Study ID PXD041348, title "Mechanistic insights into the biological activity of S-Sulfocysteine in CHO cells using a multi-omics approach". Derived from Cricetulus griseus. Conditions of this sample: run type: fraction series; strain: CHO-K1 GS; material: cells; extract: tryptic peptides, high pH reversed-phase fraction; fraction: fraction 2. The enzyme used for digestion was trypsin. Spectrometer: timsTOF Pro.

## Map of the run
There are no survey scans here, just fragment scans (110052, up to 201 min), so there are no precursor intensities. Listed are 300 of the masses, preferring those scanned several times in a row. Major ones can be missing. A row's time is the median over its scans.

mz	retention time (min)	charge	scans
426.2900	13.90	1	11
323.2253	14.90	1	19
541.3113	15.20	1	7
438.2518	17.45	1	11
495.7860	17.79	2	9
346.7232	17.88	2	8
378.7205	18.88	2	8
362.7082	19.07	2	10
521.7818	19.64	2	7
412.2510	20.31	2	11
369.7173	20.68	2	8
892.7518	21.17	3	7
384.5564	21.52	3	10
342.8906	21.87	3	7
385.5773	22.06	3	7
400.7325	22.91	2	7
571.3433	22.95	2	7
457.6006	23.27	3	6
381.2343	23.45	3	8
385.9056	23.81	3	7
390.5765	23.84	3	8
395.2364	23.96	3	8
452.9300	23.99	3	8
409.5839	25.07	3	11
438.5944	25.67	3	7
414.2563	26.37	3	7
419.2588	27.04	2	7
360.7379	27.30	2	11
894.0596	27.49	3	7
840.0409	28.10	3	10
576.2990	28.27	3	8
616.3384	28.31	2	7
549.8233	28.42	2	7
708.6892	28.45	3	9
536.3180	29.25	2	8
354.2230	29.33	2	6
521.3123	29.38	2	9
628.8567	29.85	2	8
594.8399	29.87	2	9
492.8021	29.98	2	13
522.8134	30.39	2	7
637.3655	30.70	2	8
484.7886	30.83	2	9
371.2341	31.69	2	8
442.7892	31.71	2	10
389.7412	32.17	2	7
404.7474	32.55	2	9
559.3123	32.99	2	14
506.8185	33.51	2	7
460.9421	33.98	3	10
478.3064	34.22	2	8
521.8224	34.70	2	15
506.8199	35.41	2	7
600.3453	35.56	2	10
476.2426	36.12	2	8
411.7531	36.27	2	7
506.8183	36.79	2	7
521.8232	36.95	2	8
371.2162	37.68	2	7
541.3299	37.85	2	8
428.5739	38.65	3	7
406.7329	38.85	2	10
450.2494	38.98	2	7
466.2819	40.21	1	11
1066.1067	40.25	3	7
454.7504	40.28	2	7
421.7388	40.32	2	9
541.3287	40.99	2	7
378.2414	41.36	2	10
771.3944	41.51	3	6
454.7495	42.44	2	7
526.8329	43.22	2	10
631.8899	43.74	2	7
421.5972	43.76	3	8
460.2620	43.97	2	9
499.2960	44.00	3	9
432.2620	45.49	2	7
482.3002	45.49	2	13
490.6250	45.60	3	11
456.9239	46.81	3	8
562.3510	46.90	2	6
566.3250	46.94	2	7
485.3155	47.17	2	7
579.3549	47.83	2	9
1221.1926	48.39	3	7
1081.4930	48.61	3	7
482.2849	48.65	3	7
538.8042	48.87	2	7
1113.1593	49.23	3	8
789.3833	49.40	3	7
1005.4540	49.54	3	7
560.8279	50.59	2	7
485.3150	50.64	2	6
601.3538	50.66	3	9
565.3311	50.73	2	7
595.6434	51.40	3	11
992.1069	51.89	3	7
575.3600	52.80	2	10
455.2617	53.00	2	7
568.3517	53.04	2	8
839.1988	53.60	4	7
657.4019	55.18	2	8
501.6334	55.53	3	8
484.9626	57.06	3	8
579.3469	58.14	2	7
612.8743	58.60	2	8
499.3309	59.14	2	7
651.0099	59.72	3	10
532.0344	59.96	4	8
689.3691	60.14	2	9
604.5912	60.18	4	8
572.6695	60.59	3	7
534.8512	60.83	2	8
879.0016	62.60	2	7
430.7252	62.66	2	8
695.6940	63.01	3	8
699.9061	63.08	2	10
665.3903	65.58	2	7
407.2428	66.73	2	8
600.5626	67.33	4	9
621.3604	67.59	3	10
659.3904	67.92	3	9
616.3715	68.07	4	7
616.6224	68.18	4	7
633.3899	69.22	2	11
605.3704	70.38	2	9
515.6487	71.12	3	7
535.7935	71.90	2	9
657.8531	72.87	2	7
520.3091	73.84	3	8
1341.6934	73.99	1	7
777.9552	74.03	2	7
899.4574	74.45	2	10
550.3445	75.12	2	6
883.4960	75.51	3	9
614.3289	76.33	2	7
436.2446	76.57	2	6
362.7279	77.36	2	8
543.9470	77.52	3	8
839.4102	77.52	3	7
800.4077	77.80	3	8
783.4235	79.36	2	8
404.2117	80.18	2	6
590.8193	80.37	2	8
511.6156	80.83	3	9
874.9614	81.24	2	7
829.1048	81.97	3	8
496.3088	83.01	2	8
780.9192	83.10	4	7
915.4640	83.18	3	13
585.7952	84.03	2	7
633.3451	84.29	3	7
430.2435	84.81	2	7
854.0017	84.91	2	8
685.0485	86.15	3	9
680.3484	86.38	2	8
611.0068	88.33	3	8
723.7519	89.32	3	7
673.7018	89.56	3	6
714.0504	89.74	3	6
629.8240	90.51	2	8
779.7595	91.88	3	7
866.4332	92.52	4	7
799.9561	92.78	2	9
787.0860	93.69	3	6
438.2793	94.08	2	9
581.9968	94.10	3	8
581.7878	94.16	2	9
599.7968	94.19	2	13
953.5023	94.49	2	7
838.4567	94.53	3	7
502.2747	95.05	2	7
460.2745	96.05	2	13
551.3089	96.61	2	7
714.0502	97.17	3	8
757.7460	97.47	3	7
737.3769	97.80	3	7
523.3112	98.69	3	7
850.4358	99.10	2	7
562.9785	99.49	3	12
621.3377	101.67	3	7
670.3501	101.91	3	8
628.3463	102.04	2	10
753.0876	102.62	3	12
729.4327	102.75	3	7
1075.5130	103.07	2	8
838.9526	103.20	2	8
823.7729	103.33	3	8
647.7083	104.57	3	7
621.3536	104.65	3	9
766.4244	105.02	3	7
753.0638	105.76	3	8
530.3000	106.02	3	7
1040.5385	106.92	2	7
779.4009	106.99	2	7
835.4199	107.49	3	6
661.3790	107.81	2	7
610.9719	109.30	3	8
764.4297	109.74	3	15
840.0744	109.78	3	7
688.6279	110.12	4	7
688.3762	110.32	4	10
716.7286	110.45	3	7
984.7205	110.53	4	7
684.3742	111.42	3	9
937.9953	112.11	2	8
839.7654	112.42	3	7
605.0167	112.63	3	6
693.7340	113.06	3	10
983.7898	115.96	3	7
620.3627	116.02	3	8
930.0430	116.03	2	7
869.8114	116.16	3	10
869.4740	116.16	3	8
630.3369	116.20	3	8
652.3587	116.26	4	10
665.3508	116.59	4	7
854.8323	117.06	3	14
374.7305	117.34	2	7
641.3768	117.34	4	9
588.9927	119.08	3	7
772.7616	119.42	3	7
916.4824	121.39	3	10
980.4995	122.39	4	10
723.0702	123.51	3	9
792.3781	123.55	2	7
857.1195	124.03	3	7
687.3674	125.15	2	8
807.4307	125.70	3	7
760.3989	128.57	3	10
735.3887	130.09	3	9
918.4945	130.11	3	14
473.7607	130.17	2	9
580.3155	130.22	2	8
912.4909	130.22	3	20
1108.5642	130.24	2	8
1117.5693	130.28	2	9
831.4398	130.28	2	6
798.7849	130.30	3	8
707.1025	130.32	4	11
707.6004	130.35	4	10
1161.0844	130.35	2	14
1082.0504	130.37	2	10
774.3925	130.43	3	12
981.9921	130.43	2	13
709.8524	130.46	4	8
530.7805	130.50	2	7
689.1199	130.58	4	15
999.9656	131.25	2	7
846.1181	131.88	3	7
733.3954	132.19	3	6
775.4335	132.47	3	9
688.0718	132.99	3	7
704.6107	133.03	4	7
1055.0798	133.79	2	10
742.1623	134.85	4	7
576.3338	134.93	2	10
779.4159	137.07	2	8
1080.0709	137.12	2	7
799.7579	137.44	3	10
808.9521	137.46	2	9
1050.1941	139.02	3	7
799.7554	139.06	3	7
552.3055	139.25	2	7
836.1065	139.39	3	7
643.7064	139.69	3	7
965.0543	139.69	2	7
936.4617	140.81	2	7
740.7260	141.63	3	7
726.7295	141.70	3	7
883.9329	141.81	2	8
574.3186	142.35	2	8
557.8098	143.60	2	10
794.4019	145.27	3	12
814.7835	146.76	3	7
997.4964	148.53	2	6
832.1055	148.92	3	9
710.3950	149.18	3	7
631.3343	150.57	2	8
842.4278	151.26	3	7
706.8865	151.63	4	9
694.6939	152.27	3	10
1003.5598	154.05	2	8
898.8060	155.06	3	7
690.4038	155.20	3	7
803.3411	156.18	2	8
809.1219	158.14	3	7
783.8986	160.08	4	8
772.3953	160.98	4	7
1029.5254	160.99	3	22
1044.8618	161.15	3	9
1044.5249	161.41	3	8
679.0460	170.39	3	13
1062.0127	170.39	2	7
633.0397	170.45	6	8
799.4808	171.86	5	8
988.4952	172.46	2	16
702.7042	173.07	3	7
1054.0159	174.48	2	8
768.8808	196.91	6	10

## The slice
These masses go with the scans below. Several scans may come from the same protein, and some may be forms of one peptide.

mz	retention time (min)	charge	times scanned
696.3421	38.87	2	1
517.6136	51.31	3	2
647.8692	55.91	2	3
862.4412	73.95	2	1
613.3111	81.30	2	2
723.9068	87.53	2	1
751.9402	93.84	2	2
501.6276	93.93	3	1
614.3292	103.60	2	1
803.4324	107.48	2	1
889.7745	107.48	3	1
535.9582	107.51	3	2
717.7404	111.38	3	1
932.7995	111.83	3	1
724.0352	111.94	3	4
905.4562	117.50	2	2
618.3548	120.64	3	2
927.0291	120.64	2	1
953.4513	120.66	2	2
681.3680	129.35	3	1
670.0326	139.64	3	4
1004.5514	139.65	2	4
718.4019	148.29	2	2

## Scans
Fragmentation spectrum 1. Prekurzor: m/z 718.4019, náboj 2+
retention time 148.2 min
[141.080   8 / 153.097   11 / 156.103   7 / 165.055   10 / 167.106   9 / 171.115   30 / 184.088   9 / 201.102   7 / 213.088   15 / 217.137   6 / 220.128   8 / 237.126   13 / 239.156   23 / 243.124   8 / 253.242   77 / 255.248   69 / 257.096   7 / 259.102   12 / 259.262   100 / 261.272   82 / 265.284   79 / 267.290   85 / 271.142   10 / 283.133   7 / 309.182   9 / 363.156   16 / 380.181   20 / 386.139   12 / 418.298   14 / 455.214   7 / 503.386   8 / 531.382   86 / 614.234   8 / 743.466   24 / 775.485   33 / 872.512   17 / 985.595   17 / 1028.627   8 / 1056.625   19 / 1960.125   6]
Ions assigned: 283.13 -> y(2), 380.18 -> y(3), 418.30 -> b(1), 455.21 -> internal-IPDE, 503.39 -> a(2), 531.38 -> b(2), 743.47 -> b(4), 872.51 -> b(5), 985.60 -> b(6), 1028.63 -> a(7), 1056.63 -> b(7)
Call: [TMTpro]-LIPDELAPTY 99%
Protein: Echinoderm microtubule-associated protein-like 2 isoform X2 (Eml2, A0A9J7K9H7)

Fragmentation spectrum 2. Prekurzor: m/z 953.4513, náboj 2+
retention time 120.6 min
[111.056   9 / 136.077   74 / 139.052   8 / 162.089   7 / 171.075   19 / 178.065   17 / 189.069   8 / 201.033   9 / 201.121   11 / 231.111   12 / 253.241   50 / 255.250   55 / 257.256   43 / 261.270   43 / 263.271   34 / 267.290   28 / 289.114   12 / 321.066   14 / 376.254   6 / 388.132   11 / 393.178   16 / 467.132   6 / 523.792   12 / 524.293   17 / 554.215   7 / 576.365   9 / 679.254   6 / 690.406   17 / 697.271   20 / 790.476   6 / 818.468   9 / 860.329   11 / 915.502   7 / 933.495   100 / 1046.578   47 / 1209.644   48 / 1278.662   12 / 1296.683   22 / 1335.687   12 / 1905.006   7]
Ions assigned: 136.08 -> imm Y, 201.12 -> internal-SL, 321.07 -> internal-C[Carbamidomethyl]C[Carbamidomethyl], 376.25 -> b(1), 393.18 -> y(3), 576.37 -> b(3), 679.25 -> y(6)-H2O, 690.41 -> b(4), 697.27 -> y(6), 790.48 -> a(6), 818.47 -> b(6), 860.33 -> y(7), 915.50 -> b(7)-H2O, 933.50 -> b(7), 1046.58 -> b(8), 1209.64 -> b(9), 1278.66 -> b(10)-H2O, 1296.68 -> b(10), 1335.69 -> b(11)-H2O
Call: [TMTpro]-ASLNGADIYSGC[Carbamidomethyl]C[Carbamidomethyl]TL 99%
Protein: Heterogeneous nuclear ribonucleoprotein L isoform X2 (Hnrnpl, A0A9J7JXV1)

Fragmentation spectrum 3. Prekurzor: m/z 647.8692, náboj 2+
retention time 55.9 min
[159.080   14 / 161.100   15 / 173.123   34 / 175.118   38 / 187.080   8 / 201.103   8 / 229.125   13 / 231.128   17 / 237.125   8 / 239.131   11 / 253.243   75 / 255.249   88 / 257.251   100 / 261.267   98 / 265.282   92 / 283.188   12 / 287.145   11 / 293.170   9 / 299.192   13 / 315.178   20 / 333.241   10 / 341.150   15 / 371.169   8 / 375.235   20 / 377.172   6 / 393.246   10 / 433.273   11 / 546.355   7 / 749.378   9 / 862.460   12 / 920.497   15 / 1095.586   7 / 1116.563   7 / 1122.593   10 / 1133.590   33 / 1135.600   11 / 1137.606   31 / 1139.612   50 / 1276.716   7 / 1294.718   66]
Ions assigned: 175.12 -> y(1), 237.13 -> y(4)-NH3^2, 375.24 -> y(3), 433.27 -> b(1), 546.36 -> b(2), 749.38 -> y(7), 862.46 -> y(8), 920.50 -> b(6), 1294.72 -> p
Call: [TMTpro]-QITSADTVR 90%
Protein: Echinoderm microtubule-associated protein-like 2 isoform X2 (Eml2, A0A9J7K9H7)

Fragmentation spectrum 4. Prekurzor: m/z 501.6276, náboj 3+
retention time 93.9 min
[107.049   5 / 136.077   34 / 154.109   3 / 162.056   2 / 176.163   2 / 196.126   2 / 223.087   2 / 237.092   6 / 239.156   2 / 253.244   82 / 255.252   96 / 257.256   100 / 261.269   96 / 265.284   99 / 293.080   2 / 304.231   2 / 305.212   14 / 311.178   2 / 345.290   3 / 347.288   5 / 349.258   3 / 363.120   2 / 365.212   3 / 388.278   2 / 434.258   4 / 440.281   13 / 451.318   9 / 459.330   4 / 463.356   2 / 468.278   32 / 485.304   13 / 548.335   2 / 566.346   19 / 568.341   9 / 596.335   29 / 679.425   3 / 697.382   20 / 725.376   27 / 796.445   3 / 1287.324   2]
Ions assigned: 136.08 -> imm Y, 305.21 -> intact tag, 440.28 -> a(1), 451.32 -> y(1), 468.28 -> b(1), 548.34 -> y(2)-H2O, 566.35 -> y(2), 568.34 -> a(2), 596.34 -> b(2), 679.43 -> y(3), 697.38 -> a(3), 725.38 -> b(3)
Call: [TMTpro]-YQEVLDK[TMTpro] 98%
Protein: RING finger protein 214 (Rnf214, G3IAK3)

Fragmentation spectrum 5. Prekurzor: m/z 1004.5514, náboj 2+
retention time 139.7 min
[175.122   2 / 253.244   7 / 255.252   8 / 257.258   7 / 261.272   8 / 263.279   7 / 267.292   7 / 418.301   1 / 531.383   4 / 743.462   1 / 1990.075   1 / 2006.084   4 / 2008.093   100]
Relative to scan 1, this peptide measures about 572.30 Da heavier. Recurring here: that scan's b(1), b(2) and b(4).
Ions assigned: 175.12 -> y(1), 418.30 -> b(1), 531.38 -> b(2), 743.46 -> b(4), 2008.09 -> p
Call: [TMTpro]-LIPDELAPTYSLDTR 90%
Protein: Echinoderm microtubule-associated protein-like 2 isoform X2 (Eml2, A0A9J7K9H7)

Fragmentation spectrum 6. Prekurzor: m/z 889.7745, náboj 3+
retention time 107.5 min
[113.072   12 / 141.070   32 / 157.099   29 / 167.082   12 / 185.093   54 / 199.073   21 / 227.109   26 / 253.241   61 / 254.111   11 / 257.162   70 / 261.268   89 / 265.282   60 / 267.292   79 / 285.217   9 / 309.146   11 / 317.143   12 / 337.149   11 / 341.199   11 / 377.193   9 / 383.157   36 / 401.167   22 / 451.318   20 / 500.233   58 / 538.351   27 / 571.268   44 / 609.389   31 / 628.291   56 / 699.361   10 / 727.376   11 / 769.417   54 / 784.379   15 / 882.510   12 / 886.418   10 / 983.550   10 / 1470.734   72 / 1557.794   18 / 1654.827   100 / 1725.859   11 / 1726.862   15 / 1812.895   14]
Ions assigned: 157.10 -> a(2), 167.08 -> b(2)-H2O, 185.09 -> b(2), 254.11 -> b(3)-H2O, 383.16 -> b(4)-H2O, 401.17 -> b(4), 451.32 -> y(1), 500.23 -> b(5), 538.35 -> y(2), 571.27 -> b(6), 609.39 -> y(3), 628.29 -> b(7), 769.42 -> y(4), 784.38 -> b(9), 882.51 -> y(5), 983.55 -> y(6), 1470.73 -> y(11), 1557.79 -> y(12), 1654.83 -> y(13), 1725.86 -> y(14), 1726.86 -> y(14) M+1, 1812.90 -> y(15)
Call: [Acetyl]-AASEVAGVGASAPSPSESSTLC[Carbamidomethyl]ASK[TMTpro] 99%
Protein: RING finger protein 214 (Rnf214, G3IAK3)

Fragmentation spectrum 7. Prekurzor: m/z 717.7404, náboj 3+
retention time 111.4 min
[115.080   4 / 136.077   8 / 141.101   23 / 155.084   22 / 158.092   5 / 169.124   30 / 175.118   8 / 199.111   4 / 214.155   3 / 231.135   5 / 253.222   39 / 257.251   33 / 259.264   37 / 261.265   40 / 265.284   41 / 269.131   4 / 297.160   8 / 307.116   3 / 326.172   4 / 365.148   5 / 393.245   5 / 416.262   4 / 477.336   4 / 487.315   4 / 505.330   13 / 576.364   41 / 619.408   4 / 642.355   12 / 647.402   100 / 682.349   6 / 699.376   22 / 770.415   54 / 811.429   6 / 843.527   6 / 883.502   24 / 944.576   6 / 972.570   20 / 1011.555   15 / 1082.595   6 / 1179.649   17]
Ions assigned: 158.09 -> y(1)-NH3, 175.12 -> y(1), 326.17 -> internal-PVE, 416.26 -> y(3), 477.34 -> a(2), 487.32 -> b(2)-H2O, 505.33 -> b(2), 576.36 -> b(3), 619.41 -> a(4), 642.36 -> y(5), 647.40 -> b(4), 682.35 -> y(6)-NH3, 699.38 -> y(6), 770.42 -> y(7), 843.53 -> b(6), 883.50 -> y(8), 944.58 -> a(7), 972.57 -> b(7), 1011.56 -> y(9), 1082.60 -> y(10), 1179.65 -> y(11)
Call: [TMTpro]-TVAAPVEPAQLAGPELQR 99%
Protein: Peptide deformylase (Pdf, A0A8C2M4K1)

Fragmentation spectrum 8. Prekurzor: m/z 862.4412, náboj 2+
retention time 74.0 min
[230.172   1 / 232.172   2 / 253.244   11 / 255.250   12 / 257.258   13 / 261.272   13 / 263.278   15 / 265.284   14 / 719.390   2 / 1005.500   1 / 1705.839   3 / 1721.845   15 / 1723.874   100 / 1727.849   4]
Ions assigned: 719.39 -> b(4), 1005.50 -> y(6), 1723.87 -> p
Call: [TMTpro]-GLEDGSC[Carbamidomethyl]SYK[TMTpro] 60%; or another sequence or form 40%
Protein: Heterogeneous nuclear ribonucleoprotein L isoform X2 (Hnrnpl, A0A9J7JXV1), if the peptide is right

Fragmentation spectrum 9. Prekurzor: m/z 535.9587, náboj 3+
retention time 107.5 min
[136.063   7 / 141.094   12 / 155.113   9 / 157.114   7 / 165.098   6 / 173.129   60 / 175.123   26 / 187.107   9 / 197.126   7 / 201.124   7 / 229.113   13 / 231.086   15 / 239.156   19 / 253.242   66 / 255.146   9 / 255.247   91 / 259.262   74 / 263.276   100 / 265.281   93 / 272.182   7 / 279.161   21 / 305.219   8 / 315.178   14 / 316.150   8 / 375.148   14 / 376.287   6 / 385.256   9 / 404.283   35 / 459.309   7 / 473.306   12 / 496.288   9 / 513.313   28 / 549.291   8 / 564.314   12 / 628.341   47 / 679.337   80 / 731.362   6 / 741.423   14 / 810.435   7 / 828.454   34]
Ions assigned: 255.15 -> y(2)-NH3, 316.15 -> internal-SLD, 376.29 -> a(1), 385.26 -> y(3), 404.28 -> b(1), 496.29 -> y(4)-NH3, 513.31 -> y(4), 564.31 -> b(2), 628.34 -> y(5), 679.34 -> b(3), 741.42 -> y(6), 810.44 -> y(7)-H2O, 828.45 -> y(7)
Call: [TMTpro]-VC[Carbamidomethyl]DVSLDQLPR 99%
Protein: Phosphoglycerate mutase (Bpgm, G3IE24)

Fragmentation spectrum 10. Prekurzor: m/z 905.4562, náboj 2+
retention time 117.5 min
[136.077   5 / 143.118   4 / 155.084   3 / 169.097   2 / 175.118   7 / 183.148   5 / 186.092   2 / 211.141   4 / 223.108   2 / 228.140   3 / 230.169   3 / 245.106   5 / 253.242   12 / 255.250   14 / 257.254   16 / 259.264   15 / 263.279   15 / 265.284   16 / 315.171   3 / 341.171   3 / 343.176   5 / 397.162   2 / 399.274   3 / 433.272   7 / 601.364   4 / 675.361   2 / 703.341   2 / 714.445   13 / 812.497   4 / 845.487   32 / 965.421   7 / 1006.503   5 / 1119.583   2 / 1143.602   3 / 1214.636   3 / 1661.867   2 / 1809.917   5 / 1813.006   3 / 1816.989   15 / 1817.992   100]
Ions assigned: 136.08 -> imm Y, 433.27 -> b(1), 601.36 -> b(3), 714.45 -> b(4), 845.49 -> b(5), 965.42 -> y(9)
Call: [TMTpro]-QPAIMPGQSYGLED 80%; or another sequence or form 20%
Protein: Heterogeneous nuclear ribonucleoprotein L isoform X2 (Hnrnpl, A0A9J7JXV1), if the peptide is right

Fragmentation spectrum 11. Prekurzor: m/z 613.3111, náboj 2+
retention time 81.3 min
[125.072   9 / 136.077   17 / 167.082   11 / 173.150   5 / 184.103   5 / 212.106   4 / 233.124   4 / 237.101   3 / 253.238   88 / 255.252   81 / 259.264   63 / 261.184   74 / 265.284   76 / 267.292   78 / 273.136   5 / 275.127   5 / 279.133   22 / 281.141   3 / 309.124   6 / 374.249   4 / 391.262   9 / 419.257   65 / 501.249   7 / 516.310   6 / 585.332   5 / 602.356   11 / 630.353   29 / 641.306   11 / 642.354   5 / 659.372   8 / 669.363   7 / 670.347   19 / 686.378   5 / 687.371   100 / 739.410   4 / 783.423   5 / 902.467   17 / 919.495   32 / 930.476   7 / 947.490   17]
Ions assigned: 136.08 -> imm Y, 279.13 -> y(2), 391.26 -> a(1), 419.26 -> b(1), 516.31 -> b(2), 602.36 -> a(3), 630.35 -> b(3), 669.36 -> b(4)-H2O, 670.35 -> b(4)-NH3, 687.37 -> b(4), 919.50 -> a(6), 947.49 -> b(6)
Call: [TMTpro]-NPNGPYPY 95%
Protein: Heterogeneous nuclear ribonucleoprotein L isoform X2 (Hnrnpl, A0A9J7JXV1)

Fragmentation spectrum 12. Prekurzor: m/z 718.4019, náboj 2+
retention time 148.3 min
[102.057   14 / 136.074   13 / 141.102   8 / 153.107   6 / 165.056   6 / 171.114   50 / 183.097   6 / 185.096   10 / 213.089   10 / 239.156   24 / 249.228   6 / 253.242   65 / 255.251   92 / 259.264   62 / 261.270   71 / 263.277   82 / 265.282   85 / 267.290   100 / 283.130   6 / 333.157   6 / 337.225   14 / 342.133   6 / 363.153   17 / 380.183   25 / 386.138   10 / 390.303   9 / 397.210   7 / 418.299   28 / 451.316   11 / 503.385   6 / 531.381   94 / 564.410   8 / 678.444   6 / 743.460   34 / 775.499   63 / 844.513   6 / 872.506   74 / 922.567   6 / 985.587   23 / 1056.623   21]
Same precursor as scan 1 and at about the same time. Recurring here: scan 1's b(1), b(2), b(4), b(5), b(6), b(7), y(2) and y(3).
Ions assigned: 136.07 -> imm Y, 283.13 -> y(2), 380.18 -> y(3), 390.30 -> a(1), 418.30 -> b(1), 503.39 -> a(2), 531.38 -> b(2), 743.46 -> b(4), 844.51 -> a(5), 872.51 -> b(5), 985.59 -> b(6), 1056.62 -> b(7)
Call: [TMTpro]-LIPDELAPTY 99%
Protein: Echinoderm microtubule-associated protein-like 2 isoform X2 (Eml2, A0A9J7K9H7)

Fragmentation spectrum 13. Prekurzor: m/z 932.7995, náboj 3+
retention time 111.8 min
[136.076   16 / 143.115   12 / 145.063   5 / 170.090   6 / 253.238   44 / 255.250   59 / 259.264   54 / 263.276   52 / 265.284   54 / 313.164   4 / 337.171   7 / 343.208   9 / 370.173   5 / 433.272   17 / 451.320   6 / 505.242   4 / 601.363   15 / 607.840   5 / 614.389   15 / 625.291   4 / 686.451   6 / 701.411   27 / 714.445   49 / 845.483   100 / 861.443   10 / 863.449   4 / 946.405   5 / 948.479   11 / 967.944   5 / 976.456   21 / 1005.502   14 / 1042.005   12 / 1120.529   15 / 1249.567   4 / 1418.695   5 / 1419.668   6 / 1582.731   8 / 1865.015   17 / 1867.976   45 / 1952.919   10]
Ions assigned: 136.08 -> imm Y, 370.17 -> internal-PGQS, 433.27 -> b(1), 451.32 -> y(1), 601.36 -> b(3), 614.39 -> y(2), 625.29 -> y(8)^2, 686.45 -> a(4), 701.41 -> y(3), 714.45 -> b(4), 845.48 -> b(5), 861.44 -> y(4), 948.48 -> y(5), 967.94 -> y(15)-NH3^2, 976.46 -> y(15)^2, 1005.50 -> y(6), 1120.53 -> y(7), 1249.57 -> y(8), 1419.67 -> y(10), 1582.73 -> y(11)
Call: [TMTpro]-QPAIMPGQSYGLEDGSC[Carbamidomethyl]SYK[TMTpro] 99%
Protein: Heterogeneous nuclear ribonucleoprotein L isoform X2 (Hnrnpl, A0A9J7JXV1)

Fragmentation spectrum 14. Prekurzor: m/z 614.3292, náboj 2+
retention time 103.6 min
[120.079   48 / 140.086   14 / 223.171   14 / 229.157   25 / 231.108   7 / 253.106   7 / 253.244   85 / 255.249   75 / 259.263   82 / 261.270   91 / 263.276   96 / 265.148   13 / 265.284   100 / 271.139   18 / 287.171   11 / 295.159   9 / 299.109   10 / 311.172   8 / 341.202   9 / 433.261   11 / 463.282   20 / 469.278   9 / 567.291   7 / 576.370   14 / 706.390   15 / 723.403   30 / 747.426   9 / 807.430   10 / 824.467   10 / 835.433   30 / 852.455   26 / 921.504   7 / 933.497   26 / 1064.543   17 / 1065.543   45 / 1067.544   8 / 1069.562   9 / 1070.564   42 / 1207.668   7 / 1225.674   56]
Ions assigned: 463.28 -> b(2), 576.37 -> b(3), 747.43 -> b(5), 933.50 -> b(7)
Call: [TMTpro]-ASLNGADIY 45%; or another sequence or form 55%
Protein: Heterogeneous nuclear ribonucleoprotein L isoform X2 (Hnrnpl, A0A9J7JXV1), if the peptide is right

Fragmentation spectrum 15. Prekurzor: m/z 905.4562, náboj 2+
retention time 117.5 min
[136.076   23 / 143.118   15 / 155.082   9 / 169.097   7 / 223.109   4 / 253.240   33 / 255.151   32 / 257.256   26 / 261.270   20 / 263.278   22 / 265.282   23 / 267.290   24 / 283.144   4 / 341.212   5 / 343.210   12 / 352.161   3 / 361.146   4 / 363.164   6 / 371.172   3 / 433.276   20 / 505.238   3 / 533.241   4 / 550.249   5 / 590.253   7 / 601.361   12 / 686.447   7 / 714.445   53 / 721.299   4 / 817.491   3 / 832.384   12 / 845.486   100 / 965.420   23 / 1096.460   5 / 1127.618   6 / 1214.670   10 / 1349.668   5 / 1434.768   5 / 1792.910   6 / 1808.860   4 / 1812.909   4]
Against scan 13, this peptide measures about 986.48 Da lighter. Shared peaks include scan 13's b(1), b(3), b(4) and b(5).
Ions assigned: 136.08 -> imm Y, 155.08 -> internal-PG, 169.10 -> internal-PA, 433.28 -> b(1), 590.25 -> internal-PGQSYG, 601.36 -> b(3), 686.45 -> a(4), 714.45 -> b(4), 817.49 -> a(5), 845.49 -> b(5), 965.42 -> y(9), 1096.46 -> y(10), 1127.62 -> b(8)
Call: [TMTpro]-QPAIMPGQSYGLED 90%
Protein: Heterogeneous nuclear ribonucleoprotein L isoform X2 (Hnrnpl, A0A9J7JXV1)

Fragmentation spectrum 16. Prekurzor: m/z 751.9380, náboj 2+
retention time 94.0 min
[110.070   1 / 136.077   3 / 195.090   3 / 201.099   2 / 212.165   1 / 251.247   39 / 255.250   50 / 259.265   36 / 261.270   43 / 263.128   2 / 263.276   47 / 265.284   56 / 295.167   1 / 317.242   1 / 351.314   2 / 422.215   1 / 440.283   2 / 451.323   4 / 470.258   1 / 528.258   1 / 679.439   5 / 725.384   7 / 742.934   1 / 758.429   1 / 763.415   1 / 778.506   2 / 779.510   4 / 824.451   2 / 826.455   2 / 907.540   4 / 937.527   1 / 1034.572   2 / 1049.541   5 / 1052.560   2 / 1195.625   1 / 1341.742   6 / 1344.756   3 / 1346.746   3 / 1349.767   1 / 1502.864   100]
The same neutral mass as scan 4, at another charge and at about the same time. Shared peaks include scan 4's b(3), y(1) and y(3).
Ions assigned: 136.08 -> imm Y, 440.28 -> a(1), 451.32 -> y(1), 679.44 -> y(3), 725.38 -> b(3), 742.93 -> p-H2O^2, 778.51 -> y(4), 824.45 -> b(4), 907.54 -> y(5), 937.53 -> b(5), 1034.57 -> b(6)-H2O, 1052.56 -> b(6)
Call: [TMTpro]-YQEVLDK[TMTpro] 90%
Protein: RING finger protein 214 (Rnf214, G3IAK3)

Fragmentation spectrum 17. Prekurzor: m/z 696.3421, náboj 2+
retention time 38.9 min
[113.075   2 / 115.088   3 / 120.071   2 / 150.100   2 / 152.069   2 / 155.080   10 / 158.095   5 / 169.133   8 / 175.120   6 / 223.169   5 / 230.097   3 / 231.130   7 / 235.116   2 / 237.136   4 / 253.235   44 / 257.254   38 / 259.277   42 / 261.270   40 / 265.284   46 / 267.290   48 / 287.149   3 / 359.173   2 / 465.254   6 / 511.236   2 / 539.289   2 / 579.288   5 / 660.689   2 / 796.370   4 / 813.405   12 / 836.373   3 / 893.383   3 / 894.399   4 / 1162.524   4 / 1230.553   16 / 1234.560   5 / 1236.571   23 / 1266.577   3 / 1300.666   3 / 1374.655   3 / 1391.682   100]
Ions assigned: 158.10 -> y(1)-NH3, 175.12 -> y(1), 465.25 -> b(1), 539.29 -> y(5)-NH3, 579.29 -> b(2), 796.37 -> y(7)-NH3, 813.41 -> y(7), 836.37 -> b(4), 893.38 -> b(5), 1391.68 -> p
Call: [TMTpro]-C[Carbamidomethyl]NPC[Carbamidomethyl]GPVQR 80%; or another sequence or form 20%
Protein: Heterogeneous nuclear ribonucleoprotein L isoform X2 (Hnrnpl, A0A9J7JXV1), if the peptide is right

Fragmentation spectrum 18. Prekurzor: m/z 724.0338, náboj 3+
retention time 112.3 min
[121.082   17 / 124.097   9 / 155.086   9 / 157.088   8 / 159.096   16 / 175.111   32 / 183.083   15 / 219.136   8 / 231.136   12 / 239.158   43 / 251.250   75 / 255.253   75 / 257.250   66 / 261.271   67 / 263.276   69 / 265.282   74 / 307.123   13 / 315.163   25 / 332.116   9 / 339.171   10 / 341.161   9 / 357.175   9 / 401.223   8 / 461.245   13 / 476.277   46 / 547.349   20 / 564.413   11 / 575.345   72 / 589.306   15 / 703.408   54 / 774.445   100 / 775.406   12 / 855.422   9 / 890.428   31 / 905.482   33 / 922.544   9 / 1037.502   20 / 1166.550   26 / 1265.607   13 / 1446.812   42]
Ions assigned: 461.25 -> y(4), 476.28 -> b(2), 547.35 -> a(3), 575.35 -> b(3), 589.31 -> y(5), 703.41 -> b(4), 774.45 -> b(5), 775.41 -> y(7), 890.43 -> y(8), 905.48 -> b(6), 1037.50 -> y(9), 1166.55 -> y(10), 1265.61 -> y(11)
Call: [TMTpro]-NGVQAMVEFDSVQSAQR 99%
Protein: Heterogeneous nuclear ribonucleoprotein L isoform X2 (Hnrnpl, A0A9J7JXV1)

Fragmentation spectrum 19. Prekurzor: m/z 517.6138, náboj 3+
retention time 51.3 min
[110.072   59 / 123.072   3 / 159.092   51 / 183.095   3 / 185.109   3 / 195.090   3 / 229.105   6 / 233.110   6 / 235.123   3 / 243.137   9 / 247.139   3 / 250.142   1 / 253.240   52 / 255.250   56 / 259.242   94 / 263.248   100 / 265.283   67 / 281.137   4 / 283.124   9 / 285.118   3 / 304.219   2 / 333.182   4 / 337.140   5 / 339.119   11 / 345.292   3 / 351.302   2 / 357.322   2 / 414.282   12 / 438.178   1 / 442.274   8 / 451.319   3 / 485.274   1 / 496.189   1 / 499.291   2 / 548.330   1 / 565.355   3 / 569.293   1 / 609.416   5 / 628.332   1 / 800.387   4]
Ions assigned: 110.07 -> imm H, 159.09 -> imm W, 414.28 -> a(1), 442.27 -> b(1), 451.32 -> y(1), 499.29 -> b(2), 548.33 -> y(2)-NH3, 565.36 -> y(2), 628.33 -> b(3), 800.39 -> b(5)
Call: [TMTpro]-HGEGDWNK[TMTpro] 99%
Protein: Phosphoglycerate mutase (Bpgm, G3IE24)

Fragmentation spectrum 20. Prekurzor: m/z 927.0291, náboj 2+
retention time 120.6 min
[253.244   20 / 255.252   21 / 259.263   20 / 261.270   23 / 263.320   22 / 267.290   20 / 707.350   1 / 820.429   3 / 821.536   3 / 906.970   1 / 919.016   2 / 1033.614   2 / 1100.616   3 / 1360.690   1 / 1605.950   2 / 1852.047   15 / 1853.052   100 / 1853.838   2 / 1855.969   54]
Ions assigned: 707.35 -> b(4), 820.43 -> b(5), 821.54 -> y(5), 1033.61 -> y(7), 1853.05 -> p
Call: [TMTpro]-TDDALPDGLSLK[TMTpro] 90%
Protein: RING finger protein 214 (Rnf214, G3IAK3)

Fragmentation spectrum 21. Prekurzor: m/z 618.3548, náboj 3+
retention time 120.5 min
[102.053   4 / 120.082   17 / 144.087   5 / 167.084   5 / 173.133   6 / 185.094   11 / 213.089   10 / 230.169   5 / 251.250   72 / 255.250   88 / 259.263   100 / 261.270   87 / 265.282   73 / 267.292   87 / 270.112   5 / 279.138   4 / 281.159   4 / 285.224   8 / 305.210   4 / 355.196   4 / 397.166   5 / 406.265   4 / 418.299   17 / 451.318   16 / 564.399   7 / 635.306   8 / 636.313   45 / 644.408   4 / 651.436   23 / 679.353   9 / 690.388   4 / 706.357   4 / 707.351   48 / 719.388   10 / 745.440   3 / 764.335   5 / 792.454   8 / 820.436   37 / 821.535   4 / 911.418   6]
The same neutral mass as scan 20, in a different charge state and at about the same time. The peaks in common include that scan's b(4), b(5) and y(5).
Ions assigned: 406.27 -> b(1), 451.32 -> y(1), 564.40 -> y(2), 636.31 -> b(3), 651.44 -> y(3), 679.35 -> a(4), 707.35 -> b(4), 820.44 -> b(5), 821.54 -> y(5)
Call: [TMTpro]-TDDALPDGLSLK[TMTpro] 99%
Protein: RING finger protein 214 (Rnf214, G3IAK3)

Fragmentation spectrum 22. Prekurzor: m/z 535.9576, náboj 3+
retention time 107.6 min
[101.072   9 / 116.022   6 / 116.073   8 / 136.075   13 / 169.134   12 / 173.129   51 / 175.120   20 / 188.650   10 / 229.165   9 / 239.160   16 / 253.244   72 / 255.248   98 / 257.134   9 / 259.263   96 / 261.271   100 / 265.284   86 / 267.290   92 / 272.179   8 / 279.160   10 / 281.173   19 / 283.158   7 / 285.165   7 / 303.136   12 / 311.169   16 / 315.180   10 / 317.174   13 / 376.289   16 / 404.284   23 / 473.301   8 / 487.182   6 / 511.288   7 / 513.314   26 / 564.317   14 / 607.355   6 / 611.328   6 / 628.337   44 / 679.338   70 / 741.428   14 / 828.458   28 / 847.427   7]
Same precursor as scan 9 and at about the same time. Recurring here: scan 9's b(1), b(2), b(3), y(4), y(5), y(6) and y(7).
Ions assigned: 101.07 -> imm Q, 175.12 -> y(1), 376.29 -> a(1), 404.28 -> b(1), 513.31 -> y(4), 564.32 -> b(2), 628.34 -> y(5), 679.34 -> b(3), 741.43 -> y(6), 828.46 -> y(7), 847.43 -> b(5)-H2O
Call: [TMTpro]-VC[Carbamidomethyl]DVSLDQLPR 99%
Protein: Phosphoglycerate mutase (Bpgm, G3IE24)

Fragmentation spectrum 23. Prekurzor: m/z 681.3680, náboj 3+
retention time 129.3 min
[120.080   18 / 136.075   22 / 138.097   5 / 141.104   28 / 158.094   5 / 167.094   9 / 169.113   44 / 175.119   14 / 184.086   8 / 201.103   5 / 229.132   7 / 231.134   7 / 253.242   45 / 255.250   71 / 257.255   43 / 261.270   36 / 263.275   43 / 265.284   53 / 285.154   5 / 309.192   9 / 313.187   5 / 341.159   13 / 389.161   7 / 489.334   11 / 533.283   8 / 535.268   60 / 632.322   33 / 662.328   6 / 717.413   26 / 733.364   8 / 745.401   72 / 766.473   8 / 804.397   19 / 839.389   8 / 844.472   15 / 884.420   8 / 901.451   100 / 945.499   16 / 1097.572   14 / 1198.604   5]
Ions assigned: 120.08 -> imm F, 158.09 -> y(1)-NH3, 175.12 -> y(1), 533.28 -> y(4), 535.27 -> b(2), 632.32 -> b(3), 662.33 -> y(5), 717.41 -> a(4), 733.36 -> y(6), 745.40 -> b(4), 804.40 -> y(7), 844.47 -> b(5), 884.42 -> y(8)-NH3, 901.45 -> y(8), 1097.57 -> y(10)
Call: [TMTpro]-DDPLVTPVPAAENPFR 99%
Protein: Guanine nucleotide-binding protein subunit gamma (LOC113837383, A0A061HTB7)

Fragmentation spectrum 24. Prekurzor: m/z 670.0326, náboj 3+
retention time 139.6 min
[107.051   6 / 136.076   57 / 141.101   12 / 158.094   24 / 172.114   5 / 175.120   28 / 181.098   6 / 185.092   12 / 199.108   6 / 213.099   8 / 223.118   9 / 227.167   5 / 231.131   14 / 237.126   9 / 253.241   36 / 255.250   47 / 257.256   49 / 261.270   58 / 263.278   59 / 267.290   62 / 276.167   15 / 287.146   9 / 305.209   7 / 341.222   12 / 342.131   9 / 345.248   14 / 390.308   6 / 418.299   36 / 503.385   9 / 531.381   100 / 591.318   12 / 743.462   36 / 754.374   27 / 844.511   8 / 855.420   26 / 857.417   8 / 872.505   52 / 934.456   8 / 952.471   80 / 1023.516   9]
Same neutral mass as scan 5, in a different charge state and at about the same time. The peaks in common include scan 5's b(1), b(2), b(4) and y(1).
Ions assigned: 136.08 -> imm Y, 158.09 -> y(1)-NH3, 175.12 -> y(1), 181.10 -> internal-PT-H2O, 199.11 -> internal-PT, 276.17 -> y(2), 342.13 -> internal-PDE, 390.31 -> a(1), 418.30 -> b(1), 503.39 -> a(2), 531.38 -> b(2), 591.32 -> y(5), 743.46 -> b(4), 754.37 -> y(6), 844.51 -> a(5), 855.42 -> y(7), 872.51 -> b(5), 934.46 -> y(8)-H2O, 952.47 -> y(8), 1023.52 -> y(9)
Call: [TMTpro]-LIPDELAPTYSLDTR 99%
Protein: Echinoderm microtubule-associated protein-like 2 isoform X2 (Eml2, A0A9J7K9H7)

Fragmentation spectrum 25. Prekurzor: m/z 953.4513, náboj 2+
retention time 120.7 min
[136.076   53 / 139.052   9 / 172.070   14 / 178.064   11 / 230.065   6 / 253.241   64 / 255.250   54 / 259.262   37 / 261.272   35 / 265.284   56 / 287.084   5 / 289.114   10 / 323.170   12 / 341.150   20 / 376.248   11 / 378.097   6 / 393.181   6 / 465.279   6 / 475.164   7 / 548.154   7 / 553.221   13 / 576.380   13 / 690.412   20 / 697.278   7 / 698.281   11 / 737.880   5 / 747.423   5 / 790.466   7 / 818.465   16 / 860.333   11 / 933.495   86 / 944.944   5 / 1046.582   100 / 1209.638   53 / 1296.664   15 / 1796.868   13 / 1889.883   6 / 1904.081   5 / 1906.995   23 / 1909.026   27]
Same precursor as scan 2 and at about the same time. Shared peaks include scan 2's b(6), b(7), b(8), b(9), b(10), y(3), y(6) and y(7).
Ions assigned: 136.08 -> imm Y, 172.07 -> internal-NG, 376.25 -> b(1), 393.18 -> y(3), 553.22 -> y(4), 690.41 -> b(4), 697.28 -> y(6), 747.42 -> b(5), 818.47 -> b(6), 860.33 -> y(7), 933.50 -> b(7), 944.94 -> p-NH3^2, 1046.58 -> b(8), 1209.64 -> b(9), 1296.66 -> b(10)
Call: [TMTpro]-ASLNGADIYSGC[Carbamidomethyl]C[Carbamidomethyl]TL 99%
Protein: Heterogeneous nuclear ribonucleoprotein L isoform X2 (Hnrnpl, A0A9J7JXV1)

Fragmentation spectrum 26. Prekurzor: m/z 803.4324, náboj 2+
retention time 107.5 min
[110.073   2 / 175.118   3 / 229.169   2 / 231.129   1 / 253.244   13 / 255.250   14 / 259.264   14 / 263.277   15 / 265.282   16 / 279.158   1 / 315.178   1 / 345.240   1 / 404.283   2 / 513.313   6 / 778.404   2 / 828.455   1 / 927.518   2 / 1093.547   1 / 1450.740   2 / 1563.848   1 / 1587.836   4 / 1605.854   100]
Same neutral mass as scan 22, at another charge and at about the same time. Recurring here: that scan's b(1), y(1), y(4) and y(7).
Ions assigned: 175.12 -> y(1), 404.28 -> b(1), 513.31 -> y(4), 778.40 -> b(4), 828.46 -> y(7), 927.52 -> y(8), 1093.55 -> b(7), 1605.85 -> p
Call: [TMTpro]-VC[Carbamidomethyl]DVSLDQLPR 90%
Protein: Phosphoglycerate mutase (Bpgm, G3IE24)

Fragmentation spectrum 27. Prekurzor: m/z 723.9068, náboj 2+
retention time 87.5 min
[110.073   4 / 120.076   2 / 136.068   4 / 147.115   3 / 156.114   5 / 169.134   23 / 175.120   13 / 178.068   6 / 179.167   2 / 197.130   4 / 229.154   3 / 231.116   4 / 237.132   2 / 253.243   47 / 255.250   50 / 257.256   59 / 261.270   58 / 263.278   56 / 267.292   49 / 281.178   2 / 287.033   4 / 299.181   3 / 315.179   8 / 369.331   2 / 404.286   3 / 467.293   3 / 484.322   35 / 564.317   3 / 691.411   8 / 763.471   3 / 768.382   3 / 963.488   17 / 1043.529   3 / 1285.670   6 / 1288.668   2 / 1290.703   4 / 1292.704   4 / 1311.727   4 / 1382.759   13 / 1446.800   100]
Ions assigned: 175.12 -> y(1), 404.29 -> b(1), 467.29 -> y(4)-NH3, 484.32 -> y(4), 564.32 -> b(2), 963.49 -> b(6), 1043.53 -> y(9), 1446.80 -> p
Call: [TMTpro]-VC[Carbamidomethyl]QVGDPVLR 90%
Protein: Peptide deformylase (Pdf, A0A8C2M4K1)

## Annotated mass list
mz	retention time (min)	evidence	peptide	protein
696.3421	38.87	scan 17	[TMTpro]-C[Carbamidomethyl]NPC[Carbamidomethyl]GPVQR (uncertain)	Hnrnpl, if the peptide is right
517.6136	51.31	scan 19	[TMTpro]-HGEGDWNK[TMTpro]	Bpgm
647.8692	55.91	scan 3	[TMTpro]-QITSADTVR	Eml2
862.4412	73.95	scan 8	[TMTpro]-GLEDGSC[Carbamidomethyl]SYK[TMTpro] (uncertain)	Hnrnpl, if the peptide is right
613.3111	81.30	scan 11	[TMTpro]-NPNGPYPY	Hnrnpl
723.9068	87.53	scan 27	[TMTpro]-VC[Carbamidomethyl]QVGDPVLR	Pdf
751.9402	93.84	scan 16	[TMTpro]-YQEVLDK[TMTpro]	Rnf214
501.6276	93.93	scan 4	[TMTpro]-YQEVLDK[TMTpro]	Rnf214
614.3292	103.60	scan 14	[TMTpro]-ASLNGADIY (only a guess)	Hnrnpl, if the peptide is right
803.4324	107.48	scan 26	[TMTpro]-VC[Carbamidomethyl]DVSLDQLPR	Bpgm
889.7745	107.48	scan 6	[Acetyl]-AASEVAGVGASAPSPSESSTLC[Carbamidomethyl]ASK[TMTpro]	Rnf214
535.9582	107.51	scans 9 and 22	[TMTpro]-VC[Carbamidomethyl]DVSLDQLPR	Bpgm
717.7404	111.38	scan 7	[TMTpro]-TVAAPVEPAQLAGPELQR	Pdf
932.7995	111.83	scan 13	[TMTpro]-QPAIMPGQSYGLEDGSC[Carbamidomethyl]SYK[TMTpro]	Hnrnpl
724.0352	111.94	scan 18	[TMTpro]-NGVQAMVEFDSVQSAQR	Hnrnpl
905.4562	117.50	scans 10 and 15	[TMTpro]-QPAIMPGQSYGLED	Hnrnpl
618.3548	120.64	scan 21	[TMTpro]-TDDALPDGLSLK[TMTpro]	Rnf214
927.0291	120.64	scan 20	[TMTpro]-TDDALPDGLSLK[TMTpro]	Rnf214
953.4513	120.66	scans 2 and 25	[TMTpro]-ASLNGADIYSGC[Carbamidomethyl]C[Carbamidomethyl]TL	Hnrnpl
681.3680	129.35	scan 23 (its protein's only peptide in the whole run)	[TMTpro]-DDPLVTPVPAAENPFR	Guanine nucleotide-binding protein subunit gamma (A0A061HTB7) (rests on one peptide)
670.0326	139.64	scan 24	[TMTpro]-LIPDELAPTYSLDTR	Eml2
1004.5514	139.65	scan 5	[TMTpro]-LIPDELAPTYSLDTR	Eml2
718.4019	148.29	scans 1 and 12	[TMTpro]-LIPDELAPTY	Eml2

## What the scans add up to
- Scans 1, 3, 5, 12 and 24: 3 peptides of Echinoderm microtubule-associated protein-like 2 isoform X2 (Eml2, A0A9J7K9H7). These scans cover residues 179-193 and 686-694 of its 795 residues.
- Scans 2, 11, 13, 15, 18 and 25: 5 peptides of Heterogeneous nuclear ribonucleoprotein L isoform X2 (Hnrnpl, A0A9J7JXV1). These scans cover residues 228-244, 247-261, 491-510 and 604-611 of its 624 residues. Scans 8, 10, 14 and 17 may belong here too.
- Scans 4, 6, 16, 20 and 21: 3 peptides of RING finger protein 214 (Rnf214, G3IAK3). These scans cover residues 2-38 and 240-246 of its 703 residues.
- Scans 7 and 27: 2 peptides of Peptide deformylase (Pdf, A0A8C2M4K1). These scans cover residues 55-82 of its 231 residues.
- Scans 9, 19, 22 and 26: 2 peptides of Phosphoglycerate mutase (Bpgm, G3IE24). These scans cover residues 11-18 and 144-154 of its 259 residues.